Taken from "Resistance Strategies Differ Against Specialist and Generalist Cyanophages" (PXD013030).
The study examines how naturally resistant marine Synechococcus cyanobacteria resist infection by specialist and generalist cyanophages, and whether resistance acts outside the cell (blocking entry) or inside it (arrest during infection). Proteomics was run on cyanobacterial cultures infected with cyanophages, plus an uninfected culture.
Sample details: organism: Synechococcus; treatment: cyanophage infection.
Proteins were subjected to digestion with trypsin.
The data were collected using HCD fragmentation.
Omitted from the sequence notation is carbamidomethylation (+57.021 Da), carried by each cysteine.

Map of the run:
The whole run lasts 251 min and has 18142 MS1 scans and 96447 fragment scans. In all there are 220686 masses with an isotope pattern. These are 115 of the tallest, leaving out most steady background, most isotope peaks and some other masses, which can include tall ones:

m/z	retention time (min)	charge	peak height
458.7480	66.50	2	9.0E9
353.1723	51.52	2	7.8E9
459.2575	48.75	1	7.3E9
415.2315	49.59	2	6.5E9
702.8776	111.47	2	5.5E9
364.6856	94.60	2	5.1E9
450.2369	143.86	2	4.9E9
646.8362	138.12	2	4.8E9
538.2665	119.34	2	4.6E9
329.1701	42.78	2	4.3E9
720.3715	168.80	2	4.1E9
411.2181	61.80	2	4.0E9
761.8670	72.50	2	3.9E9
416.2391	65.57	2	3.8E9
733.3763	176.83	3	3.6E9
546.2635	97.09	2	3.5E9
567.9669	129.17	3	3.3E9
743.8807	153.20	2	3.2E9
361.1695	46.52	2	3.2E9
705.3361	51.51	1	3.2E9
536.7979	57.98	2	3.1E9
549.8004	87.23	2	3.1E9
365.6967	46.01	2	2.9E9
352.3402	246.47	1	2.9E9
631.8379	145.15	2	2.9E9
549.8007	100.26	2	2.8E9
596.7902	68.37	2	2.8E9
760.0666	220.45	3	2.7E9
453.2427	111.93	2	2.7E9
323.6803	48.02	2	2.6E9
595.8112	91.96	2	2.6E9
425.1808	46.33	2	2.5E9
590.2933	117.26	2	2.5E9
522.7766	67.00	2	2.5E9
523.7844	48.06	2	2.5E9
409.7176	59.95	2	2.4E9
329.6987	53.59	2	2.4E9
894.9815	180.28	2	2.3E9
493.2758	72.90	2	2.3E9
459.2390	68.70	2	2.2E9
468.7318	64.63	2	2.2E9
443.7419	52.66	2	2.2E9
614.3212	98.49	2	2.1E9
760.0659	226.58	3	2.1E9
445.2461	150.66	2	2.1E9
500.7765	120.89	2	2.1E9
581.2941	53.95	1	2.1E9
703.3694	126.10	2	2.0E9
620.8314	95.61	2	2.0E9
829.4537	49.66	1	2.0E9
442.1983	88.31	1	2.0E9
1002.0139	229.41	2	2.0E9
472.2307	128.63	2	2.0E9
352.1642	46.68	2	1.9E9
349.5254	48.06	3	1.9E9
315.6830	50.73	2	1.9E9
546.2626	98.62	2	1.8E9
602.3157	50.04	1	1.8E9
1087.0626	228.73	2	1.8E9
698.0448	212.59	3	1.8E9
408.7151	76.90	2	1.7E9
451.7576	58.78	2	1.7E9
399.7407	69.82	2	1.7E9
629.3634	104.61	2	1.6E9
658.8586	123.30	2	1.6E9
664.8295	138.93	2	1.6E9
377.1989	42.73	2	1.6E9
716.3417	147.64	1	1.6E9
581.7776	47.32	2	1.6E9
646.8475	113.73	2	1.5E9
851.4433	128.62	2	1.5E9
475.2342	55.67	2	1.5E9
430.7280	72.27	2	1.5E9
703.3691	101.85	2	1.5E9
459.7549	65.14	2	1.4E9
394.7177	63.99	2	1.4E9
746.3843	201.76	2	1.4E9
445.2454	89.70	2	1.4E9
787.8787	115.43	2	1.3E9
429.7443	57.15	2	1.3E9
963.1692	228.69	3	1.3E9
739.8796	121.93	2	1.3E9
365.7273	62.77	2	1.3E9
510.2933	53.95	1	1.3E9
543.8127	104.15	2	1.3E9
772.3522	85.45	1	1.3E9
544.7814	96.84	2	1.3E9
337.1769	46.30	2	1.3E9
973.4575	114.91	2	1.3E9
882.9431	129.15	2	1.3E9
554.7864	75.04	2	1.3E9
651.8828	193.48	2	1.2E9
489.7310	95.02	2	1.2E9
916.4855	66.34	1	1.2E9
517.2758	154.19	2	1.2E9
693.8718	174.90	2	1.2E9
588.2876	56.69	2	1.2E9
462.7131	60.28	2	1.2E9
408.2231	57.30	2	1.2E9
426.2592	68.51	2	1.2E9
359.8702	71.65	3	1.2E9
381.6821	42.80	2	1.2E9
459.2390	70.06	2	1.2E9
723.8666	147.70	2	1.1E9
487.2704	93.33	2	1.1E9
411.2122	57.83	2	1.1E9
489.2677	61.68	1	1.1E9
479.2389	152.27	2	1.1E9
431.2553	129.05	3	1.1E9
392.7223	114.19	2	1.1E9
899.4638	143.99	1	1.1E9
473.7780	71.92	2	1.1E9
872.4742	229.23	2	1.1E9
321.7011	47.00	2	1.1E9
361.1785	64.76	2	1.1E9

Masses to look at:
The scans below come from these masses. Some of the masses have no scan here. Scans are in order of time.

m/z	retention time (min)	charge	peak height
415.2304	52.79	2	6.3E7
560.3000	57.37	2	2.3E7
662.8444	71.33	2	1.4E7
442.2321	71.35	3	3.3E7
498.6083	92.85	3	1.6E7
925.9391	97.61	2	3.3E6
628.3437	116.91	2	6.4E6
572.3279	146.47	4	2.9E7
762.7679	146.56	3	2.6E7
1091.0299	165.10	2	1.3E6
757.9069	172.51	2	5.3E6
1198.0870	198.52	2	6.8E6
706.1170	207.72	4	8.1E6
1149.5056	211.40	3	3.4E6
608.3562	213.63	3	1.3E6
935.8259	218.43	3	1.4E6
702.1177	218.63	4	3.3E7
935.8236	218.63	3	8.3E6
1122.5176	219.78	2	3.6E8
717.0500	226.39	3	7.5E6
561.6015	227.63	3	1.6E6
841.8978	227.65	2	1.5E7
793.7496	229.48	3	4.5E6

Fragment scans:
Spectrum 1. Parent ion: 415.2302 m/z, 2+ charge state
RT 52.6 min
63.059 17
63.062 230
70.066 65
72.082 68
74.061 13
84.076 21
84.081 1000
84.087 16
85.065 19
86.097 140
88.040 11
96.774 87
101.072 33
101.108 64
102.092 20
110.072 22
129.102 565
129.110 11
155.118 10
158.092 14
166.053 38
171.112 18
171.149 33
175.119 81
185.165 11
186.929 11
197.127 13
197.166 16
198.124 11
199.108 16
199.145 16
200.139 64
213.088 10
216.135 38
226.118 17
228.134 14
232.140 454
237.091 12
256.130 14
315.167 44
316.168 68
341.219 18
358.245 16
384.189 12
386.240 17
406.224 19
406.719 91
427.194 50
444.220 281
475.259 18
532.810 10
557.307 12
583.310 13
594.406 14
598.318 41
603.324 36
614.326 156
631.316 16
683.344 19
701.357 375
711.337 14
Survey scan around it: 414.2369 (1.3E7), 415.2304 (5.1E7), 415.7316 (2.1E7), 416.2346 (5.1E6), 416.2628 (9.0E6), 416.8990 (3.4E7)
Match: KSGLPDGR
ID confidence: firm, 99%
Could also be: none found
Annotation: imm(P) (70.066); imm(K-17) (84.081); imm(L/I) (86.097); imm(D) (88.040); a1 (101.108); y1-17 (158.092); int. GL (171.112); y1 (175.119); b2-18 (198.124); b2-17 (199.108); int. PD (213.088); b2 (216.135); y2 (232.140); b3-17 (256.130); a4 (358.245); b4 (386.240); p-18^2 (406.224); p-17^2 (406.719); y4-17 (427.194); y4 (444.220); y5 (557.307); b6 (598.318); y6 (614.326); y7-18 (683.344); y7 (701.357)

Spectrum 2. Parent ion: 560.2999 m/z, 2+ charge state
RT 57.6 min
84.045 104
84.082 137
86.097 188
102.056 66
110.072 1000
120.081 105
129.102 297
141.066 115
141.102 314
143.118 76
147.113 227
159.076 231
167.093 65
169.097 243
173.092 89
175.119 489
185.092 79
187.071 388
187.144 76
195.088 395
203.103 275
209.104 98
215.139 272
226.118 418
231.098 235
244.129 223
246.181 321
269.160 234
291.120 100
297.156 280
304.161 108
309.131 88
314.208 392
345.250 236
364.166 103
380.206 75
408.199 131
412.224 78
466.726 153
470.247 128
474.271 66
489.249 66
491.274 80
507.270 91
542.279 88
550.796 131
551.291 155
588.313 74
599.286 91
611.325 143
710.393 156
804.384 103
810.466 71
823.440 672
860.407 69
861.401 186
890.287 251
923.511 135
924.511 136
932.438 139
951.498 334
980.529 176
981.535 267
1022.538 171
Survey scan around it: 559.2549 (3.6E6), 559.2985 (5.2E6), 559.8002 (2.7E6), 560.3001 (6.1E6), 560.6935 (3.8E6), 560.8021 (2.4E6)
Match: HGNVVHLGER selected as M+2
ID confidence: firm, 99%
Could also be: none found
Annotation: imm(E-18) (84.045); imm(L/I) (86.097); imm(E) (102.056); imm(H) (110.072); a2 (167.093); y1 (175.119); b2 (195.088); b3-18 (291.120); y2 (304.161); b3 (309.131); a4 (380.206); b4 (408.199); y4 (474.271); b5 (507.270); y5 (611.325); y6 (710.393); y8 (923.511); y8+i (924.511); y9 (980.529); y9+i (981.535)

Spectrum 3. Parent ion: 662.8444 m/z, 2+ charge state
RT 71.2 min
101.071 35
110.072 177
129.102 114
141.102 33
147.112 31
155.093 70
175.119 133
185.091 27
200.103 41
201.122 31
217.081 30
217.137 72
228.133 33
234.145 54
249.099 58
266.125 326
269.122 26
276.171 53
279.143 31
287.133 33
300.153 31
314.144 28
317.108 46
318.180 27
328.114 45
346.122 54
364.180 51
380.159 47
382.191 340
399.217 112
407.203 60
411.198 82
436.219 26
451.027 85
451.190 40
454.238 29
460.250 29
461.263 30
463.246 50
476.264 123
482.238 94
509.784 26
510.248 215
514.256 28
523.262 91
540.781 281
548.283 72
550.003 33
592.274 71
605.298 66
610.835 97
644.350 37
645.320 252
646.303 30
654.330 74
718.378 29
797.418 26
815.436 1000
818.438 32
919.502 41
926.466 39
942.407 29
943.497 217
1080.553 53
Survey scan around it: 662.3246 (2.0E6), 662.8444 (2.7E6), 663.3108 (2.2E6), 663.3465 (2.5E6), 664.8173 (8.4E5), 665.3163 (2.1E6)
Match: MIHQPLGGTSQR
ID confidence: firm, 99%
Could also be: none found
Annotation: imm(Q) (101.071); imm(H) (110.072); y1 (175.119); a2 (217.137); int. LGG (228.133); int. HQ (266.125); b3-18 (364.180); b3 (382.191); y8-18^2 (399.217); y9-18^2 (463.246); int. IHQP (476.264); b4 (510.248); y10^2 (540.781); y5 (548.283); y6 (605.298); p-17^2 (654.330); y7 (718.378); y8 (815.436); y9-17 (926.466); y9 (943.497); y10 (1080.553)

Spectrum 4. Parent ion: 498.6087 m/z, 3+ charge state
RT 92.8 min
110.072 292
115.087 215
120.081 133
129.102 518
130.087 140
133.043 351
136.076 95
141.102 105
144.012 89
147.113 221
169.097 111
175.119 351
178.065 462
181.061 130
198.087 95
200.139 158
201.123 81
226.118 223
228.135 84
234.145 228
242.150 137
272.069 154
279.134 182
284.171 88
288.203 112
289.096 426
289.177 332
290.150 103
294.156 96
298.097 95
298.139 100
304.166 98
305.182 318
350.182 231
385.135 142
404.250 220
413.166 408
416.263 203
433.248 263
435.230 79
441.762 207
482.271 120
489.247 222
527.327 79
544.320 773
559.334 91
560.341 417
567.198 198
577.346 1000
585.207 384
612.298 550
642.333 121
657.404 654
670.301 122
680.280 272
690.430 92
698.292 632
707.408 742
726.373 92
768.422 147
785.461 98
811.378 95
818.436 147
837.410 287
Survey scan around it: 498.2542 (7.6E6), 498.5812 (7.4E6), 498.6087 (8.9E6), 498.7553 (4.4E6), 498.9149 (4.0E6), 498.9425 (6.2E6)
Match: not identified

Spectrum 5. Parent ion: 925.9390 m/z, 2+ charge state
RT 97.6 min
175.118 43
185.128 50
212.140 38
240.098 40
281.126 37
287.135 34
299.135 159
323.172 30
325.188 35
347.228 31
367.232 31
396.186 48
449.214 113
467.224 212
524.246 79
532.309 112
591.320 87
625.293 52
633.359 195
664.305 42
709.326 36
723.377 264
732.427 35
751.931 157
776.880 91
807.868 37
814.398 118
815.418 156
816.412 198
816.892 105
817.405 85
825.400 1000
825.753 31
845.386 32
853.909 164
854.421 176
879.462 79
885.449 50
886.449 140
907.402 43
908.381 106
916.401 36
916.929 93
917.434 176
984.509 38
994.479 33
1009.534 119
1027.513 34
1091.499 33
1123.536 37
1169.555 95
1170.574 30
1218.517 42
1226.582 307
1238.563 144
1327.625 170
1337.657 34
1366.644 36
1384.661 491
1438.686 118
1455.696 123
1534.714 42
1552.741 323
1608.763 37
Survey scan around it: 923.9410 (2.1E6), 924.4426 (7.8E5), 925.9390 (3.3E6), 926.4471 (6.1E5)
Match: SGGPPAGTGCGGYVTGQTVK
ID confidence: firm, 99%
Could also be: none found
Annotation: b4-18 (281.126); int. TGQ (287.135); b4 (299.135); int. GPPA (323.172); y3 (347.228); b5 (396.186); b6-18 (449.214); b6 (467.224); b7 (524.246); y5 (532.309); b8 (625.293); y6 (633.359); b9-18 (664.305); y7 (732.427); y16^2 (776.880); y17-17^2 (816.892); y17^2 (825.400); y18-17^2 (845.386); y18^2 (853.909); p-18^2 (916.929); p-17^2 (917.434); y10 (1009.534); y11 (1169.555); b14 (1218.517); y12 (1226.582); y13 (1327.625); y14-18 (1366.644); y14 (1384.661); y15-17 (1438.686); y15 (1455.696); y16-18 (1534.714); y16 (1552.741)

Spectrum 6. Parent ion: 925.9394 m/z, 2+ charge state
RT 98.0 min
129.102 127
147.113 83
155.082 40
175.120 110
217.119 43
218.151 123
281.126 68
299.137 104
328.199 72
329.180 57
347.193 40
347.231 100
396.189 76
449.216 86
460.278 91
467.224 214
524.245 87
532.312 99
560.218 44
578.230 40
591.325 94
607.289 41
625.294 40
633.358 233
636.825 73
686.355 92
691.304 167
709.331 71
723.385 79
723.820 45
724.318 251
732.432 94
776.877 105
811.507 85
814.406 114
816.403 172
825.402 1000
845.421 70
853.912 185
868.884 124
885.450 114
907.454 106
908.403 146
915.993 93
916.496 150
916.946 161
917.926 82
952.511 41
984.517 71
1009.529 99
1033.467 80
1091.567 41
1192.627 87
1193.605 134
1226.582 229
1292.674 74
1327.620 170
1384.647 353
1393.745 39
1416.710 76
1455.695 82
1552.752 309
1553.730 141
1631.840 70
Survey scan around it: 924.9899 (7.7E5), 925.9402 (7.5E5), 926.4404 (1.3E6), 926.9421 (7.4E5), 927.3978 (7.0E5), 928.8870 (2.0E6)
The same precursor as scan 5 and at about the same time. Recurring here: scan 5's y12, y13, y14, y15, y16, y16^2, y17^2 and y18^2.
Match: SGGPPAGTGCGGYVTGQTVK
ID confidence: firm, 99%
Could also be: none found
Annotation: y1-18 (129.102); y1 (147.113); int. GP (155.082); b4-18 (281.126); b4 (299.137); int. QTV (329.180); y3 (347.231); b5 (396.189); b6-18 (449.216); b6 (467.224); b7 (524.245); y5 (532.312); b8-18 (607.289); b8 (625.294); y6 (633.358); y7 (732.432); y16^2 (776.877); y17-18^2 (816.403); y17^2 (825.402); y18^2 (853.912); p-18^2 (916.946); y9 (952.511); y10 (1009.529); y12 (1226.582); y13 (1327.620); y14 (1384.647); y15 (1455.695); y16 (1552.752)

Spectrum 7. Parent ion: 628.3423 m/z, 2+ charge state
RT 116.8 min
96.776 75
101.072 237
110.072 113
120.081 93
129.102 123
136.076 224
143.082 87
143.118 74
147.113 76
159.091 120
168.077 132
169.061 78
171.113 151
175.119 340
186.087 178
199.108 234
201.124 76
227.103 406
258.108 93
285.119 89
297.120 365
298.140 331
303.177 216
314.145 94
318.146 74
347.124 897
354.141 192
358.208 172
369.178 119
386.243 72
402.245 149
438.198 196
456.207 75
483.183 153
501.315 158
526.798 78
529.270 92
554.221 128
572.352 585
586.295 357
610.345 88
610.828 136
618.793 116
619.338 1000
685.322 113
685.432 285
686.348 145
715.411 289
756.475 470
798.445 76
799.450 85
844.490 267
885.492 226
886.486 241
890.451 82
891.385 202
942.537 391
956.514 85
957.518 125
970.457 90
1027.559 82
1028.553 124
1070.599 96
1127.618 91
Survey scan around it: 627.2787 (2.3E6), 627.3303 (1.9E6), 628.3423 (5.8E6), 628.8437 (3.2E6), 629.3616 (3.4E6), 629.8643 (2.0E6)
Match: QGQGEAIAVNLR
ID confidence: firm, 99%
Could also be: none found
Annotation: a1 (101.072); int. AV-28 (143.118); b2-18 (168.077); b2-17 (169.061); int. AV (171.113); y1 (175.119); b2 (186.087); int. GEA (258.108); b3-17 (297.120); b3 (314.145); b4-17 (354.141); y3 (402.245); b5-17 (483.183); y4 (501.315); y10-18^2 (526.798); b6-17 (554.221); y5 (572.352); p-18^2 (619.338); y6 (685.432); y7 (756.475); y9 (942.537); y10 (1070.599); y11 (1127.618)

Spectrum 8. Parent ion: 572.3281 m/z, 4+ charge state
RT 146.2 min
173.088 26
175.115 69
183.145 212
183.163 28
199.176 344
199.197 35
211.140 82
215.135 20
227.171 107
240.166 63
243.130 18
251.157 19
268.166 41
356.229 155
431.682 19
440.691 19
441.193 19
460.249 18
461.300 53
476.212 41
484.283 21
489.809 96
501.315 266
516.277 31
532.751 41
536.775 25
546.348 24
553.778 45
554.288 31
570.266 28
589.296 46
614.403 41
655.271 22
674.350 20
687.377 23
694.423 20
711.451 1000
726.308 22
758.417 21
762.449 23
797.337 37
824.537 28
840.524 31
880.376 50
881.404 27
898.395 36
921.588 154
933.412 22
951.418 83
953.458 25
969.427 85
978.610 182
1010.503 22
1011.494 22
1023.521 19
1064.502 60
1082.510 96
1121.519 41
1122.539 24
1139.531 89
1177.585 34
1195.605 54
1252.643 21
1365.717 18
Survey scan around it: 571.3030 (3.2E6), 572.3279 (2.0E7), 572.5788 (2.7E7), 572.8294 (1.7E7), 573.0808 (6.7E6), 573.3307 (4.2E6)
Match: IIETADHTAATAIGPIPLPTKR
ID confidence: good, 90%
Could also be: none found
Annotation: b2 (227.171); y4^2 (251.157); int. IGP (268.166); y6^2 (356.229); y8^2 (461.300); y4-17 (484.283); y9^2 (489.809); y4 (501.315); y10^2 (546.348); b11-18^2 (553.778); b12-18^2 (589.296); y5 (614.403); b14-18^2 (674.350); y20^3 (687.377); y6-17 (694.423); y6 (711.451); y7 (824.537); y8 (921.588); y9 (978.610); b10 (1023.521); b12-18 (1177.585); b12 (1195.605); b14 (1365.717)

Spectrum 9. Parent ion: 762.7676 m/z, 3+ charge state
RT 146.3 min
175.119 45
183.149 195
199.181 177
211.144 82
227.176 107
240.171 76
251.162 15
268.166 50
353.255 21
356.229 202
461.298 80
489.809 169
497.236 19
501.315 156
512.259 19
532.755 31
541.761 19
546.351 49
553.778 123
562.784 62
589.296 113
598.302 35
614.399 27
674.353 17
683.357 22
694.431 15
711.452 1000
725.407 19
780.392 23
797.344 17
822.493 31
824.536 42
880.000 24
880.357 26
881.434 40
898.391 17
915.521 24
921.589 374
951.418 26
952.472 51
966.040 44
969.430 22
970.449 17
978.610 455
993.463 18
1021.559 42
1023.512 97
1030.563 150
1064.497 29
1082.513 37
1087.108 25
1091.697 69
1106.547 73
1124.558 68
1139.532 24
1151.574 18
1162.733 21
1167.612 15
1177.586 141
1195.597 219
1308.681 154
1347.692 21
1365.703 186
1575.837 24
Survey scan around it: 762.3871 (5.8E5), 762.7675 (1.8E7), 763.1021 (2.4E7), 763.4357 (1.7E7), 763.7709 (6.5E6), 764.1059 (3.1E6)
Same neutral mass as scan 8, in a different charge state and at about the same time. The peaks in common include scan 8's y6, y6^2, y7, y8, y8^2, y9, y9^2 and y10^2.
Match: IIETADHTAATAIGPIPLPTKR
ID confidence: firm, 99%
Could also be: none found
Annotation: y1 (175.119); int. PI-28 (183.149); a2 (199.181); int. PI (211.144); b2 (227.176); y4^2 (251.162); int. IGP (268.166); y6^2 (356.229); y8^2 (461.298); y9^2 (489.809); y4 (501.315); b10^2 (512.259); y10^2 (546.351); b11-18^2 (553.778); b11^2 (562.784); b12-18^2 (589.296); b12^2 (598.302); y5 (614.399); b14-18^2 (674.353); b14^2 (683.357); y6-17 (694.431); y6 (711.452); b7 (780.392); y7 (824.536); y17^2 (880.000); b8 (881.434); y18^2 (915.521); y8 (921.589); b9 (952.472); y19^2 (966.040); y9 (978.610); y20-18^2 (1021.559); b10 (1023.512); y20^2 (1030.563); y21^2 (1087.108); y10 (1091.697); b11-18 (1106.547); b11 (1124.558); y11 (1162.733); b12-18 (1177.586); b12 (1195.597); b13 (1308.681); b14-18 (1347.692); b14 (1365.703); b16 (1575.837)

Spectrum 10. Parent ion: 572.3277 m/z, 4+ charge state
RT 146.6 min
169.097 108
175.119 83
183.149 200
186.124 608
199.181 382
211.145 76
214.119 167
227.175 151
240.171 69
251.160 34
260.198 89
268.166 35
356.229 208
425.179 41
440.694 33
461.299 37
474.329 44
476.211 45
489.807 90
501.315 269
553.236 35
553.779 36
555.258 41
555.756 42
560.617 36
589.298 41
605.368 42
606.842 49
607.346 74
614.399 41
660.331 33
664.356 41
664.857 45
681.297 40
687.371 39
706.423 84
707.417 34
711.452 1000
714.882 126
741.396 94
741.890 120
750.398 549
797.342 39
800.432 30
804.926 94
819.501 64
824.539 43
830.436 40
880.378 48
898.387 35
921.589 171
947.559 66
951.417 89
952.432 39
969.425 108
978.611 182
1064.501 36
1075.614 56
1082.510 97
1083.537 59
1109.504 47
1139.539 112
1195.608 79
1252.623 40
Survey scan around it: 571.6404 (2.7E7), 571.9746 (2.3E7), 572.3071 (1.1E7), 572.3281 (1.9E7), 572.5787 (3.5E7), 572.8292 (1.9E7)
The same neutral mass as scan 9, in a different charge state and at about the same time. Recurring here: scan 9's y5, y6, y6^2, y7, y8, y8^2, y9 and y9^2.
Match: IIETADHTAATAIGPIPLPTKR
ID confidence: good, 90%
Could also be: none found
Annotation: y1 (175.119); int. PI-28 (183.149); a2 (199.181); int. PI (211.145); b2 (227.175); y4^2 (251.160); int. IGP (268.166); y6^2 (356.229); int. TADH (425.179); y8^2 (461.299); y9^2 (489.807); y4 (501.315); b11-18^2 (553.779); b12-18^2 (589.298); y5 (614.399); y20^3 (687.371); y6 (711.452); y7 (824.539); y8 (921.589); y9 (978.611); b12 (1195.608)

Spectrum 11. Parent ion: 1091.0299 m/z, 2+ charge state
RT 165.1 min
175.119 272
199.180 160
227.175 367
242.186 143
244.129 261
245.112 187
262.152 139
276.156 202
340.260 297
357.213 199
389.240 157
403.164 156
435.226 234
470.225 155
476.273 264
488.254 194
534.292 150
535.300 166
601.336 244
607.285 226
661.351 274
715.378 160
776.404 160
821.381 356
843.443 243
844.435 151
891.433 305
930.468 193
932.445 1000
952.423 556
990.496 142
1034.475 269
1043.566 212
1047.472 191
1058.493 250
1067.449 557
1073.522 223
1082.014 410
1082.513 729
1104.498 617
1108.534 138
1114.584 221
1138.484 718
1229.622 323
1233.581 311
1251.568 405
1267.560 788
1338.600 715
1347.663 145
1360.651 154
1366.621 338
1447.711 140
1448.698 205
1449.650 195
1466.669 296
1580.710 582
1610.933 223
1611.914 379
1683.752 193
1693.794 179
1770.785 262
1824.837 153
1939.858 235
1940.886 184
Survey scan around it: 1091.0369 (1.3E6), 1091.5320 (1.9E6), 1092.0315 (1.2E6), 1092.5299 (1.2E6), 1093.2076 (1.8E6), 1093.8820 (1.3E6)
Match: LLLASTSEVYGDPEVHPQPE
ID confidence: good, 90%
Could also be: none found
Annotation: a2 (199.180); b2 (227.175); y2 (245.112); b3 (340.260); y4 (470.225); y5 (607.285); y8 (932.445); y9 (1047.472); y10 (1104.498); y11 (1267.560); y12 (1366.621); y15 (1683.752); y16 (1770.785)

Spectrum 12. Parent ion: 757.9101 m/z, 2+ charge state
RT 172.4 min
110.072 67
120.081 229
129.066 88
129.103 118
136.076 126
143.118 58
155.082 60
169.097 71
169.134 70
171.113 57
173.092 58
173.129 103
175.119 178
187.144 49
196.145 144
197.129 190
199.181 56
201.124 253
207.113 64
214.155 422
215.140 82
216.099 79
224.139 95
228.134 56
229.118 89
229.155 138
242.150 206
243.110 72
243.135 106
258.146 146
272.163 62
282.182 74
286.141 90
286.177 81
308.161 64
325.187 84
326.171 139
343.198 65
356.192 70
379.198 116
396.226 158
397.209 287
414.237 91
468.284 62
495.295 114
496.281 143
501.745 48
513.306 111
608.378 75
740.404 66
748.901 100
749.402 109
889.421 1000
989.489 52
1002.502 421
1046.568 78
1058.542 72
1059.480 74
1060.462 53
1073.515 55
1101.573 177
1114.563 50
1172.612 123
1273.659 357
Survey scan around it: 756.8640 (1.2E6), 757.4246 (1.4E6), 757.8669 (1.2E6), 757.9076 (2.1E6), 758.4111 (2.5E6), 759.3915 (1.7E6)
Match: QITAVLPYYGYAR
ID confidence: tentative, 45%
Could also be: QITAVIPYYGYAR - tentative, 45%
Annotation under the best match: imm(Y) (136.076); int. AV-28 (143.118); int. TA-18 (155.082); int. AV (171.113); int. TA (173.092); y1 (175.119); int. IT-28 (187.144); int. IT-18 (197.129); a2 (214.155); int. IT (215.140); b2-18 (224.139); b2 (242.150); int. TAV (272.163); int. ITA (286.177); b3-18 (325.187); b3-17 (326.171); b3 (343.198); b4-18 (396.226); b4-17 (397.209); b4 (414.237); b5-18 (495.295); b5-17 (496.281); b5 (513.306); b6-18 (608.378); p-18^2 (748.901); p-18^2+i (749.402); y7 (889.421); y8 (1002.502); y9 (1101.573); y10 (1172.612); y11 (1273.659)

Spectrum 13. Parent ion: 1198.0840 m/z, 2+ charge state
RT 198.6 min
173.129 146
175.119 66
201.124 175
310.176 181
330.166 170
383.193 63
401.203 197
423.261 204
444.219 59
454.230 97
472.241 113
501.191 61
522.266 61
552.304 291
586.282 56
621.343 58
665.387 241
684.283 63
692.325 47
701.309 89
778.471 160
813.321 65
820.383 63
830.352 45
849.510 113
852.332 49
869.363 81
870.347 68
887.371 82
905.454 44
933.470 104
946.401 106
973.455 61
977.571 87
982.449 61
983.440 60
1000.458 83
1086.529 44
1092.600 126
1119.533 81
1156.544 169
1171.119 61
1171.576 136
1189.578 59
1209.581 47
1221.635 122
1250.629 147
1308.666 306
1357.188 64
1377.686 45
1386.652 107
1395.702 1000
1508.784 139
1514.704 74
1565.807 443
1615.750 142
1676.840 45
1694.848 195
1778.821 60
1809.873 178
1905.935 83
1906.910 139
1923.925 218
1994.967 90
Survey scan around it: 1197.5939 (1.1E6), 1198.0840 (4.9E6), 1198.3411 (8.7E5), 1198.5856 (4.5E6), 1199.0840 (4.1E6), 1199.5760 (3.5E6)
Match: no confident match

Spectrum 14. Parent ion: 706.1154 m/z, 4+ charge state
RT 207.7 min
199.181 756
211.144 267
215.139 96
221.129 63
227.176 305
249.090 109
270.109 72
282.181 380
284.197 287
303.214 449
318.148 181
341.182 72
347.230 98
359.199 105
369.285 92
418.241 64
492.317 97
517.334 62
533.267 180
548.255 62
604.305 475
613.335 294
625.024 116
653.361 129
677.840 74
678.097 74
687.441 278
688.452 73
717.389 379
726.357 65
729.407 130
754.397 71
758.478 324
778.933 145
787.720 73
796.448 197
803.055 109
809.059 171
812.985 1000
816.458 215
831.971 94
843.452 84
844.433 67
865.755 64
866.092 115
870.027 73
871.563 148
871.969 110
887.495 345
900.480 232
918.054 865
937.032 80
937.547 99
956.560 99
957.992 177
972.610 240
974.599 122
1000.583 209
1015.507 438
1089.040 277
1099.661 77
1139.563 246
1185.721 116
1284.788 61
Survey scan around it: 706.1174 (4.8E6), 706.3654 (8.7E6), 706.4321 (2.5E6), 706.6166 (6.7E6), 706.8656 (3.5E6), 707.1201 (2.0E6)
Match: IIGIM[+15.9949]TFDDGGEVDDKVIAVLADDKR
ID confidence: fair, 70%
Could also be: IIGIM[+15.9949]TFDDGGEVDDKVIAVIADDKR - speculative, 30%
Annotation under the best match: a2 (199.181); b2 (227.176); int. M[+15.9949]T (249.090); b3 (284.197); y2 (303.214); int. GIM[+15.9949] (318.148); y6^2 (359.199); y3 (418.241); y4 (533.267); y5 (604.305); y25^4 (677.840); y25^4+i (678.097); y6 (717.389); y20^3 (726.357); y13^2 (729.407); y14^2 (778.933); y22^3 (809.059); y7 (816.458); y15^2 (843.452); y24^3 (865.755); y24^3+i (866.092); y16^2 (871.969); y8 (887.495); y17^2 (900.480); y18^2 (957.992); y9 (1000.583); y19^2 (1015.507); y20^2 (1089.040); y21^2 (1139.563)

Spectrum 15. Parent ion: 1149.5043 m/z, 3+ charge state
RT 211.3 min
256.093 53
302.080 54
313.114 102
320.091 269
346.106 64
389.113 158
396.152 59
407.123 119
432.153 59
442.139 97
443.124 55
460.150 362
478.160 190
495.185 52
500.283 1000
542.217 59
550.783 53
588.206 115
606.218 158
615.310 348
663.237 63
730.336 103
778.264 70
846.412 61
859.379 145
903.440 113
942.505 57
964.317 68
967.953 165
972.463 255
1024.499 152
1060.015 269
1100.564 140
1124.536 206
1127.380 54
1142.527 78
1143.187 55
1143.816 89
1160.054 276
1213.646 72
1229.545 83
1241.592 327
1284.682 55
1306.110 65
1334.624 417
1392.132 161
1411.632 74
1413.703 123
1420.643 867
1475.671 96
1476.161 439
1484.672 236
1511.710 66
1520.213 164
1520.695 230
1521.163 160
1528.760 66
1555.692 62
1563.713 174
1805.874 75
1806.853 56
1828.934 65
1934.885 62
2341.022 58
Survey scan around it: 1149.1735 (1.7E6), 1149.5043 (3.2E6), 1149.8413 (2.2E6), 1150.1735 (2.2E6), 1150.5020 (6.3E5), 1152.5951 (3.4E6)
Match: DGMSAQ[+0.9840]ADGEYAEALENYQEALTLEEDPIDR selected as M+2
ID confidence: tentative, 55%
Could also be: DGMSAQADGEYAEALENYQEALTLEEDPIDR selected as M+3 - speculative, 35%
Annotation under the best match: y4 (500.283); y5 (615.310); y14^2 (846.412); y15^2 (903.440); y16^2 (967.953); y17^2 (1024.499); y18^2 (1060.015); y19^2 (1124.536); y20^2 (1160.054); y21^2 (1241.592); y22^2 (1306.110); y23^2 (1334.624); y24^2 (1392.132); y13-17 (1511.710); y13 (1528.760); y15 (1805.874); y16 (1934.885)

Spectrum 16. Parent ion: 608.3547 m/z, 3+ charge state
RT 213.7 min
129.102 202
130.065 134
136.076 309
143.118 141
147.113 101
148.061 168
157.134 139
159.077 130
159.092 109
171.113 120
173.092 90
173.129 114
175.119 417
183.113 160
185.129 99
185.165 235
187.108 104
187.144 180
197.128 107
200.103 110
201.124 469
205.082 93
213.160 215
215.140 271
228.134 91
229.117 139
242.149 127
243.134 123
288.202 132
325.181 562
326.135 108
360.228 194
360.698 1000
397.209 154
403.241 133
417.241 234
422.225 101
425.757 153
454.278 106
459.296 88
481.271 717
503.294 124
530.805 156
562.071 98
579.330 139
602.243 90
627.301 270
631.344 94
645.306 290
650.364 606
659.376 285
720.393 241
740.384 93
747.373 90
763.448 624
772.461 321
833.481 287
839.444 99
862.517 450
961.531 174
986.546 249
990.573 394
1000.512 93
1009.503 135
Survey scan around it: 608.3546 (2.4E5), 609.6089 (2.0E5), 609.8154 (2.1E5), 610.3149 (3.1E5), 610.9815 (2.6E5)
Match: RQHLNALQVIAQYLR
ID confidence: firm, 99%
Could also be: none found
Annotation: imm(Y) (136.076); int. AL-28 (157.134); y1 (175.119); int. AL (185.129); int. VI-28 (185.165); int. AQ (200.103); int. VI (213.160); int. LN (228.134); int. LQ (242.149); y2 (288.202); b5^2 (325.181); b6^2 (360.698); b7^2 (417.241); b3 (422.225); b8^2 (481.271); b9^2 (530.805); y4 (579.330); b5-18 (631.344); y5 (650.364); b6 (720.393); y6 (763.448); b7 (833.481); y7 (862.517); b8 (961.531); y8 (990.573)

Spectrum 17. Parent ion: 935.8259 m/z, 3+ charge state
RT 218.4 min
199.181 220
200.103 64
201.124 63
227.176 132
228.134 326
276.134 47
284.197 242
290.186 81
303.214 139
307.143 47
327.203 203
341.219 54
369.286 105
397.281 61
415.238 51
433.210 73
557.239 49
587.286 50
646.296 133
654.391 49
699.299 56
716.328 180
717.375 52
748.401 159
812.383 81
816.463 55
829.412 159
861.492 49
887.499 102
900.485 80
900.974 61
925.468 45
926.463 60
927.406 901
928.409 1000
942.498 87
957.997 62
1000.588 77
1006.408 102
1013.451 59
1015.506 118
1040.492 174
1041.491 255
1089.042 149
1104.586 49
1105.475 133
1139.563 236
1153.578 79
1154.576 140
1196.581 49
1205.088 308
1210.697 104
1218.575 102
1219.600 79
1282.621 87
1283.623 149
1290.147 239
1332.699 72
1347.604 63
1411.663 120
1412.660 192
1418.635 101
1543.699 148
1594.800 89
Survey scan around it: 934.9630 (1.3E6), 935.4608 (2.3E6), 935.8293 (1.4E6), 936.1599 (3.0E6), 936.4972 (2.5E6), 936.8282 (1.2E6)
Match: IIGIMTFDDGGEVDDKVIAVLADDKR
ID confidence: tentative, 60%
Could also be: IIGIMTFDDGGEVDDKVIAVIADDKR - speculative, 25%
Annotation under the best match: a2 (199.181); b2 (227.176); b3 (284.197); y2 (303.214); a4 (369.286); b4 (397.281); int. IGIM (415.238); y5-17 (587.286); y7 (816.463); y8 (887.499); y17^2 (900.485); y18^2 (957.997); y9 (1000.588); y19^2 (1015.506); y20^2 (1089.042); y21^2 (1139.563); y22-17^2 (1196.581); y22^2 (1205.088); y24^2 (1290.147)

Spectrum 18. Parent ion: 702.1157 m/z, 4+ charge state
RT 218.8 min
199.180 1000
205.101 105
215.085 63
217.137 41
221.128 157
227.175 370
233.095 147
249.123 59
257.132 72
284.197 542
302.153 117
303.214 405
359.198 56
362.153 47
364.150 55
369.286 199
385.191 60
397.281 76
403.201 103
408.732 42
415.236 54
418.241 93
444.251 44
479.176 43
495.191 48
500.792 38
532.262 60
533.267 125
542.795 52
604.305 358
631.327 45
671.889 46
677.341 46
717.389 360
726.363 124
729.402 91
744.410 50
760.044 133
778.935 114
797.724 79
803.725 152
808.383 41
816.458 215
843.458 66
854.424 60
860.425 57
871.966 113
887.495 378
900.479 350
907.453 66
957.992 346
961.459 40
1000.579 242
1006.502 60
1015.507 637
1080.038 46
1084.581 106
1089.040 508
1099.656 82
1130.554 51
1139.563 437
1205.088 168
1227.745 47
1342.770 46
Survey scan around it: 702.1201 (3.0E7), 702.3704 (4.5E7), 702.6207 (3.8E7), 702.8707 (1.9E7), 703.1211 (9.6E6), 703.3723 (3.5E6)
Match: IIGIMTFDDGGEVDDKVIAVLADDKR
ID confidence: fair, 70%
Could also be: IIGIMTFDDGGEVDDKVIAVIADDKR - speculative, 30%
Annotation under the best match: a2 (199.180); int. MT-28 (205.101); int. MT-18 (215.085); int. TF-28 (221.128); b2 (227.175); int. MT (233.095); int. TF (249.123); b3 (284.197); int. GIM (302.153); y2 (303.214); y6^2 (359.198); int. TFD (364.150); a4 (369.286); b4 (397.281); int. GIMT (403.201); y7^2 (408.732); int. IGIM (415.236); y3 (418.241); y8^2 (444.251); int. TFDD (479.176); int. MTFD (495.191); y9^2 (500.792); y4 (533.267); y5 (604.305); y12^2 (671.889); y19^3 (677.341); y6 (717.389); y20^3 (726.363); y13^2 (729.402); y21^3 (760.044); y14^2 (778.935); y22^3 (803.725); y7 (816.458); y15^2 (843.458); y24^3 (860.425); y16^2 (871.966); y8 (887.495); y17^2 (900.479); y18^2 (957.992); y9 (1000.579); y19^2 (1015.507); y20-18^2 (1080.038); y20^2 (1089.040); y10 (1099.656); y21-18^2 (1130.554); y21^2 (1139.563); y22^2 (1205.088); y11 (1227.745); y12 (1342.770)

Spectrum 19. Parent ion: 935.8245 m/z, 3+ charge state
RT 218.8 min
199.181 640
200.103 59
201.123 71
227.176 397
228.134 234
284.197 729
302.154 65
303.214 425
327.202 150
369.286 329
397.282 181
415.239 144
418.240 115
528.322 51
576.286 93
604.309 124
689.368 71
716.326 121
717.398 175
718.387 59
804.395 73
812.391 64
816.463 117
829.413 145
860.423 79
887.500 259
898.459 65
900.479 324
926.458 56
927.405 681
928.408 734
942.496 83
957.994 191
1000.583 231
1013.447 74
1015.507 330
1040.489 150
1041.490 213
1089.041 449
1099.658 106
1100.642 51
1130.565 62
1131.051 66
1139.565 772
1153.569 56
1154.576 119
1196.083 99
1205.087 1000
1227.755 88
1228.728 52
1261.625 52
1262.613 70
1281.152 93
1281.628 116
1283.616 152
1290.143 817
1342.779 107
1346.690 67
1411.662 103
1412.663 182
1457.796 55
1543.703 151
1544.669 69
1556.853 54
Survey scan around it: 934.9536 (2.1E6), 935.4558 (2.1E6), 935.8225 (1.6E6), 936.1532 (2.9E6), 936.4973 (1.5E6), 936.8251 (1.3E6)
Match: IIGIMTFDDGGEVDDKVIAVLADDKR
ID confidence: tentative, 60%
Could also be: IIGIMTFDDGGEVDDKVIAVIADDKR - speculative, 25%
Annotation under the best match: a2 (199.181); b2 (227.176); b3 (284.197); int. GIM (302.154); y2 (303.214); a4 (369.286); b4 (397.282); int. IGIM (415.239); y3 (418.240); b5 (528.322); y5 (604.309); y6 (717.398); y7 (816.463); y24^3 (860.423); y8 (887.500); y17^2 (900.479); y18^2 (957.994); y9 (1000.583); y19^2 (1015.507); y20^2 (1089.041); y10 (1099.658); y21-18^2 (1130.565); y21-17^2 (1131.051); y21^2 (1139.565); y22-18^2 (1196.083); y22^2 (1205.087); y11 (1227.755); y23^2 (1261.625); y24-18^2 (1281.152); y24-17^2 (1281.628); y24^2 (1290.143); y12 (1342.779); y25^2 (1346.690); y13 (1457.796); y14 (1556.853)

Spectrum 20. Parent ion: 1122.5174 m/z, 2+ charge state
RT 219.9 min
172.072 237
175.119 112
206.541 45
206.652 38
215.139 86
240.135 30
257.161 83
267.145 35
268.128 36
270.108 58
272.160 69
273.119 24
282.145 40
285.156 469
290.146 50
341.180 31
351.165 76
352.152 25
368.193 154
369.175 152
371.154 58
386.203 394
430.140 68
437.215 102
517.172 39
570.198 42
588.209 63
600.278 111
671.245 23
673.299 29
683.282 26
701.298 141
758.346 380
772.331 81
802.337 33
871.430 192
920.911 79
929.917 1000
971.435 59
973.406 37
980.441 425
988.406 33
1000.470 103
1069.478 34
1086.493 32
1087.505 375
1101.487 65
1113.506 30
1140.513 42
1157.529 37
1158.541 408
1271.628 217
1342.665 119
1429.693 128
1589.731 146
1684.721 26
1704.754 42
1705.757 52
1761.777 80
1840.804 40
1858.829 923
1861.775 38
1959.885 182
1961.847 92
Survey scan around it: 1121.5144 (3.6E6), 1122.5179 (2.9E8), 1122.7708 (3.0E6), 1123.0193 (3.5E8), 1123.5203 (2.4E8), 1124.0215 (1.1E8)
Match: unknown

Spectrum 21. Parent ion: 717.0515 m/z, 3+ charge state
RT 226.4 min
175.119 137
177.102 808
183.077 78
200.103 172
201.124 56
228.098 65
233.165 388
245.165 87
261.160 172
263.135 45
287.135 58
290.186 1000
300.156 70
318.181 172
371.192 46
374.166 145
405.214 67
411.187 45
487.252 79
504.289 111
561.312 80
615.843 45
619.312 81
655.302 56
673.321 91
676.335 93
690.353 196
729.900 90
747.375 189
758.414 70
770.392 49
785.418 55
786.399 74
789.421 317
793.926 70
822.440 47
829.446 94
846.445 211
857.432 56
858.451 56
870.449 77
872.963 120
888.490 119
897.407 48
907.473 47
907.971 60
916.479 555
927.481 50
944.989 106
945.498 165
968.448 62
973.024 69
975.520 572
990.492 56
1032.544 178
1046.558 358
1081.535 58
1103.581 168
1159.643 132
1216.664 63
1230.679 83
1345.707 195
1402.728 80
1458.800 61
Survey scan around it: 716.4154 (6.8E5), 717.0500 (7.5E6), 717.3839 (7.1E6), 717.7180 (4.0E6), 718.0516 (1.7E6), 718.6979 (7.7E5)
Match: FPYGEAITAEKLARVGAAER
ID confidence: speculative, 25%
Could also be: LLLDNRDQLLDAMVQELK and a sodium ion in place of a proton (+21.982 Da), position not fixed by the fragments - speculative, 10%; none of these - fair, 65%
Annotation under the best match: y1 (175.119); y2-17 (287.135); y7 (758.414)

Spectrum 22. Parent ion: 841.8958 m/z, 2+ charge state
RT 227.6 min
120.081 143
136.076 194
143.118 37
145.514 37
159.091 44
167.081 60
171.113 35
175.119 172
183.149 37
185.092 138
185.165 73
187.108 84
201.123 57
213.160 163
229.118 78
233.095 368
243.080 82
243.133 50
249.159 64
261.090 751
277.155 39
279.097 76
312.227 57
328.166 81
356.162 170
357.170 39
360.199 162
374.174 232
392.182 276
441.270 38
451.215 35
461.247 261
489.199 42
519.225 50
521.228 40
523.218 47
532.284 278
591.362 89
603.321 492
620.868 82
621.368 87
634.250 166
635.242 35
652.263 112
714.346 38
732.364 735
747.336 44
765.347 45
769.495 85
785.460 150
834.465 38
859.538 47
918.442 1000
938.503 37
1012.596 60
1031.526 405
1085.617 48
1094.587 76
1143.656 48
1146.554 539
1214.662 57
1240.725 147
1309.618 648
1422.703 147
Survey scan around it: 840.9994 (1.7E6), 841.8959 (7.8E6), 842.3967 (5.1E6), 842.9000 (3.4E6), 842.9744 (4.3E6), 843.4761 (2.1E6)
Match: EMIYDLWEAATGQR
ID confidence: firm, 99%
Could also be: none found
Annotation: imm(Y) (136.076); imm(W) (159.091); y1 (175.119); int. DL-28 (201.123); int. DL (229.118); a2 (233.095); b2-18 (243.080); int. IY-28 (249.159); b2 (261.090); int. IY (277.155); int. YD (279.097); b3-18 (356.162); y3 (360.199); b3 (374.174); int. IYD (392.182); y8-17^2 (451.215); y4 (461.247); b4-18 (519.225); int. MIYD (523.218); y5 (532.284); y6 (603.321); b5-18 (634.250); b5 (652.263); y7 (732.364); b6-18 (747.336); b6 (765.347); y8 (918.442); y9 (1031.526); y10 (1146.554); y11 (1309.618); y12 (1422.703)

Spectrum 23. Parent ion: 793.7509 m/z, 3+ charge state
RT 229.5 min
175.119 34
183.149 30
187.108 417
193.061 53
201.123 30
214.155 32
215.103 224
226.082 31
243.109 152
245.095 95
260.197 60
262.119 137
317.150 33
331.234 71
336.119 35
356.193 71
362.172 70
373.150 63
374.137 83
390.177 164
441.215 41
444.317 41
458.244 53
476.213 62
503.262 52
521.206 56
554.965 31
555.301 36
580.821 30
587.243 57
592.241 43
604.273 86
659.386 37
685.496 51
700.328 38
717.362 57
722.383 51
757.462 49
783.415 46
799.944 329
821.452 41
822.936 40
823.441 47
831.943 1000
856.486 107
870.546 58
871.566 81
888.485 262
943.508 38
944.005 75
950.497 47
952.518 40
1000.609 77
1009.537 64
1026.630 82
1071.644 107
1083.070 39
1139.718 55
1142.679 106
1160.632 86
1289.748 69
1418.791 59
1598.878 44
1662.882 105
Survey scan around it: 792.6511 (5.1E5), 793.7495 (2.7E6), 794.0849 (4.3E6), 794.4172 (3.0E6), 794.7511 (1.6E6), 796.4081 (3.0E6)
Match: DVFNQLPM[+15.9949]EFAAEADKLLALK
ID confidence: firm, 99%
Could also be: none found
Annotation: a2 (187.108); b2 (215.103); int. NQ (243.109); int. PM[+15.9949] (245.095); y2 (260.197); int. FN (262.119); y3 (331.234); int. NQL (356.193); b3 (362.172); int. PM[+15.9949]E (374.137); int. FNQ (390.177); y4 (444.317); b4 (476.213); int. FNQL (503.262); int. PM[+15.9949]EF (521.206); b5-17 (587.243); int. PM[+15.9949]EFA (592.241); b5 (604.273); y6 (685.496); b6-17 (700.328); b6 (717.362); y19^3 (722.383); y14^2 (783.415); y15-64^2 (799.944); y15-18^2 (822.936); y15-18^2+i (823.441); y15^2 (831.943); y16-64^2 (856.486); y8 (871.566); y16^2 (888.485); y17-18^2 (943.508); y17-17^2 (944.005); y17^2 (952.518); y9 (1000.609); y18^2 (1009.537); y10 (1071.644); y19^2 (1083.070); y11 (1142.679); y12 (1289.748); y13 (1418.791); y15-64 (1598.878); y15 (1662.882)

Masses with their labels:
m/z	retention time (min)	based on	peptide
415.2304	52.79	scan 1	KSGLPDGR
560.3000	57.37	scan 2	HGNVVHLGER selected as M+2
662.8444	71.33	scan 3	MIHQPLGGTSQR
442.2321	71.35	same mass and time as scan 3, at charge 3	MIHQPLGGTSQR
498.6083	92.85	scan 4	unassigned
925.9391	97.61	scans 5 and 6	SGGPPAGTGCGGYVTGQTVK
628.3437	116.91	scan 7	QGQGEAIAVNLR
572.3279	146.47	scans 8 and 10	IIETADHTAATAIGPIPLPTKR
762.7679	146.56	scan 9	IIETADHTAATAIGPIPLPTKR
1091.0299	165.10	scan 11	LLLASTSEVYGDPEVHPQPE
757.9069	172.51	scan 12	QITAVLPYYGYAR (I or L uncertain)
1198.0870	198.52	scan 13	unassigned
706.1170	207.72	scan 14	IIGIM[+15.9949]TFDDGGEVDDKVIAVLADDKR (I or L uncertain)
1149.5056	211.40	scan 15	DGMSAQ[+0.9840]ADGEYAEALENYQEALTLEEDPIDR selected as M+2 (uncertain)
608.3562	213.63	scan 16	RQHLNALQVIAQYLR
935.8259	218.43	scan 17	IIGIMTFDDGGEVDDKVIAVLADDKR (I or L uncertain)
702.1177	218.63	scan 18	IIGIMTFDDGGEVDDKVIAVLADDKR (I or L uncertain)
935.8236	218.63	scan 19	IIGIMTFDDGGEVDDKVIAVLADDKR (I or L uncertain)
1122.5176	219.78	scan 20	unassigned
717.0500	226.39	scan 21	FPYGEAITAEKLARVGAAER (only a guess)
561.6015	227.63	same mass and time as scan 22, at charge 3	EMIYDLWEAATGQR
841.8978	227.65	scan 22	EMIYDLWEAATGQR
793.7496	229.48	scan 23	DVFNQLPM[+15.9949]EFAAEADKLLALK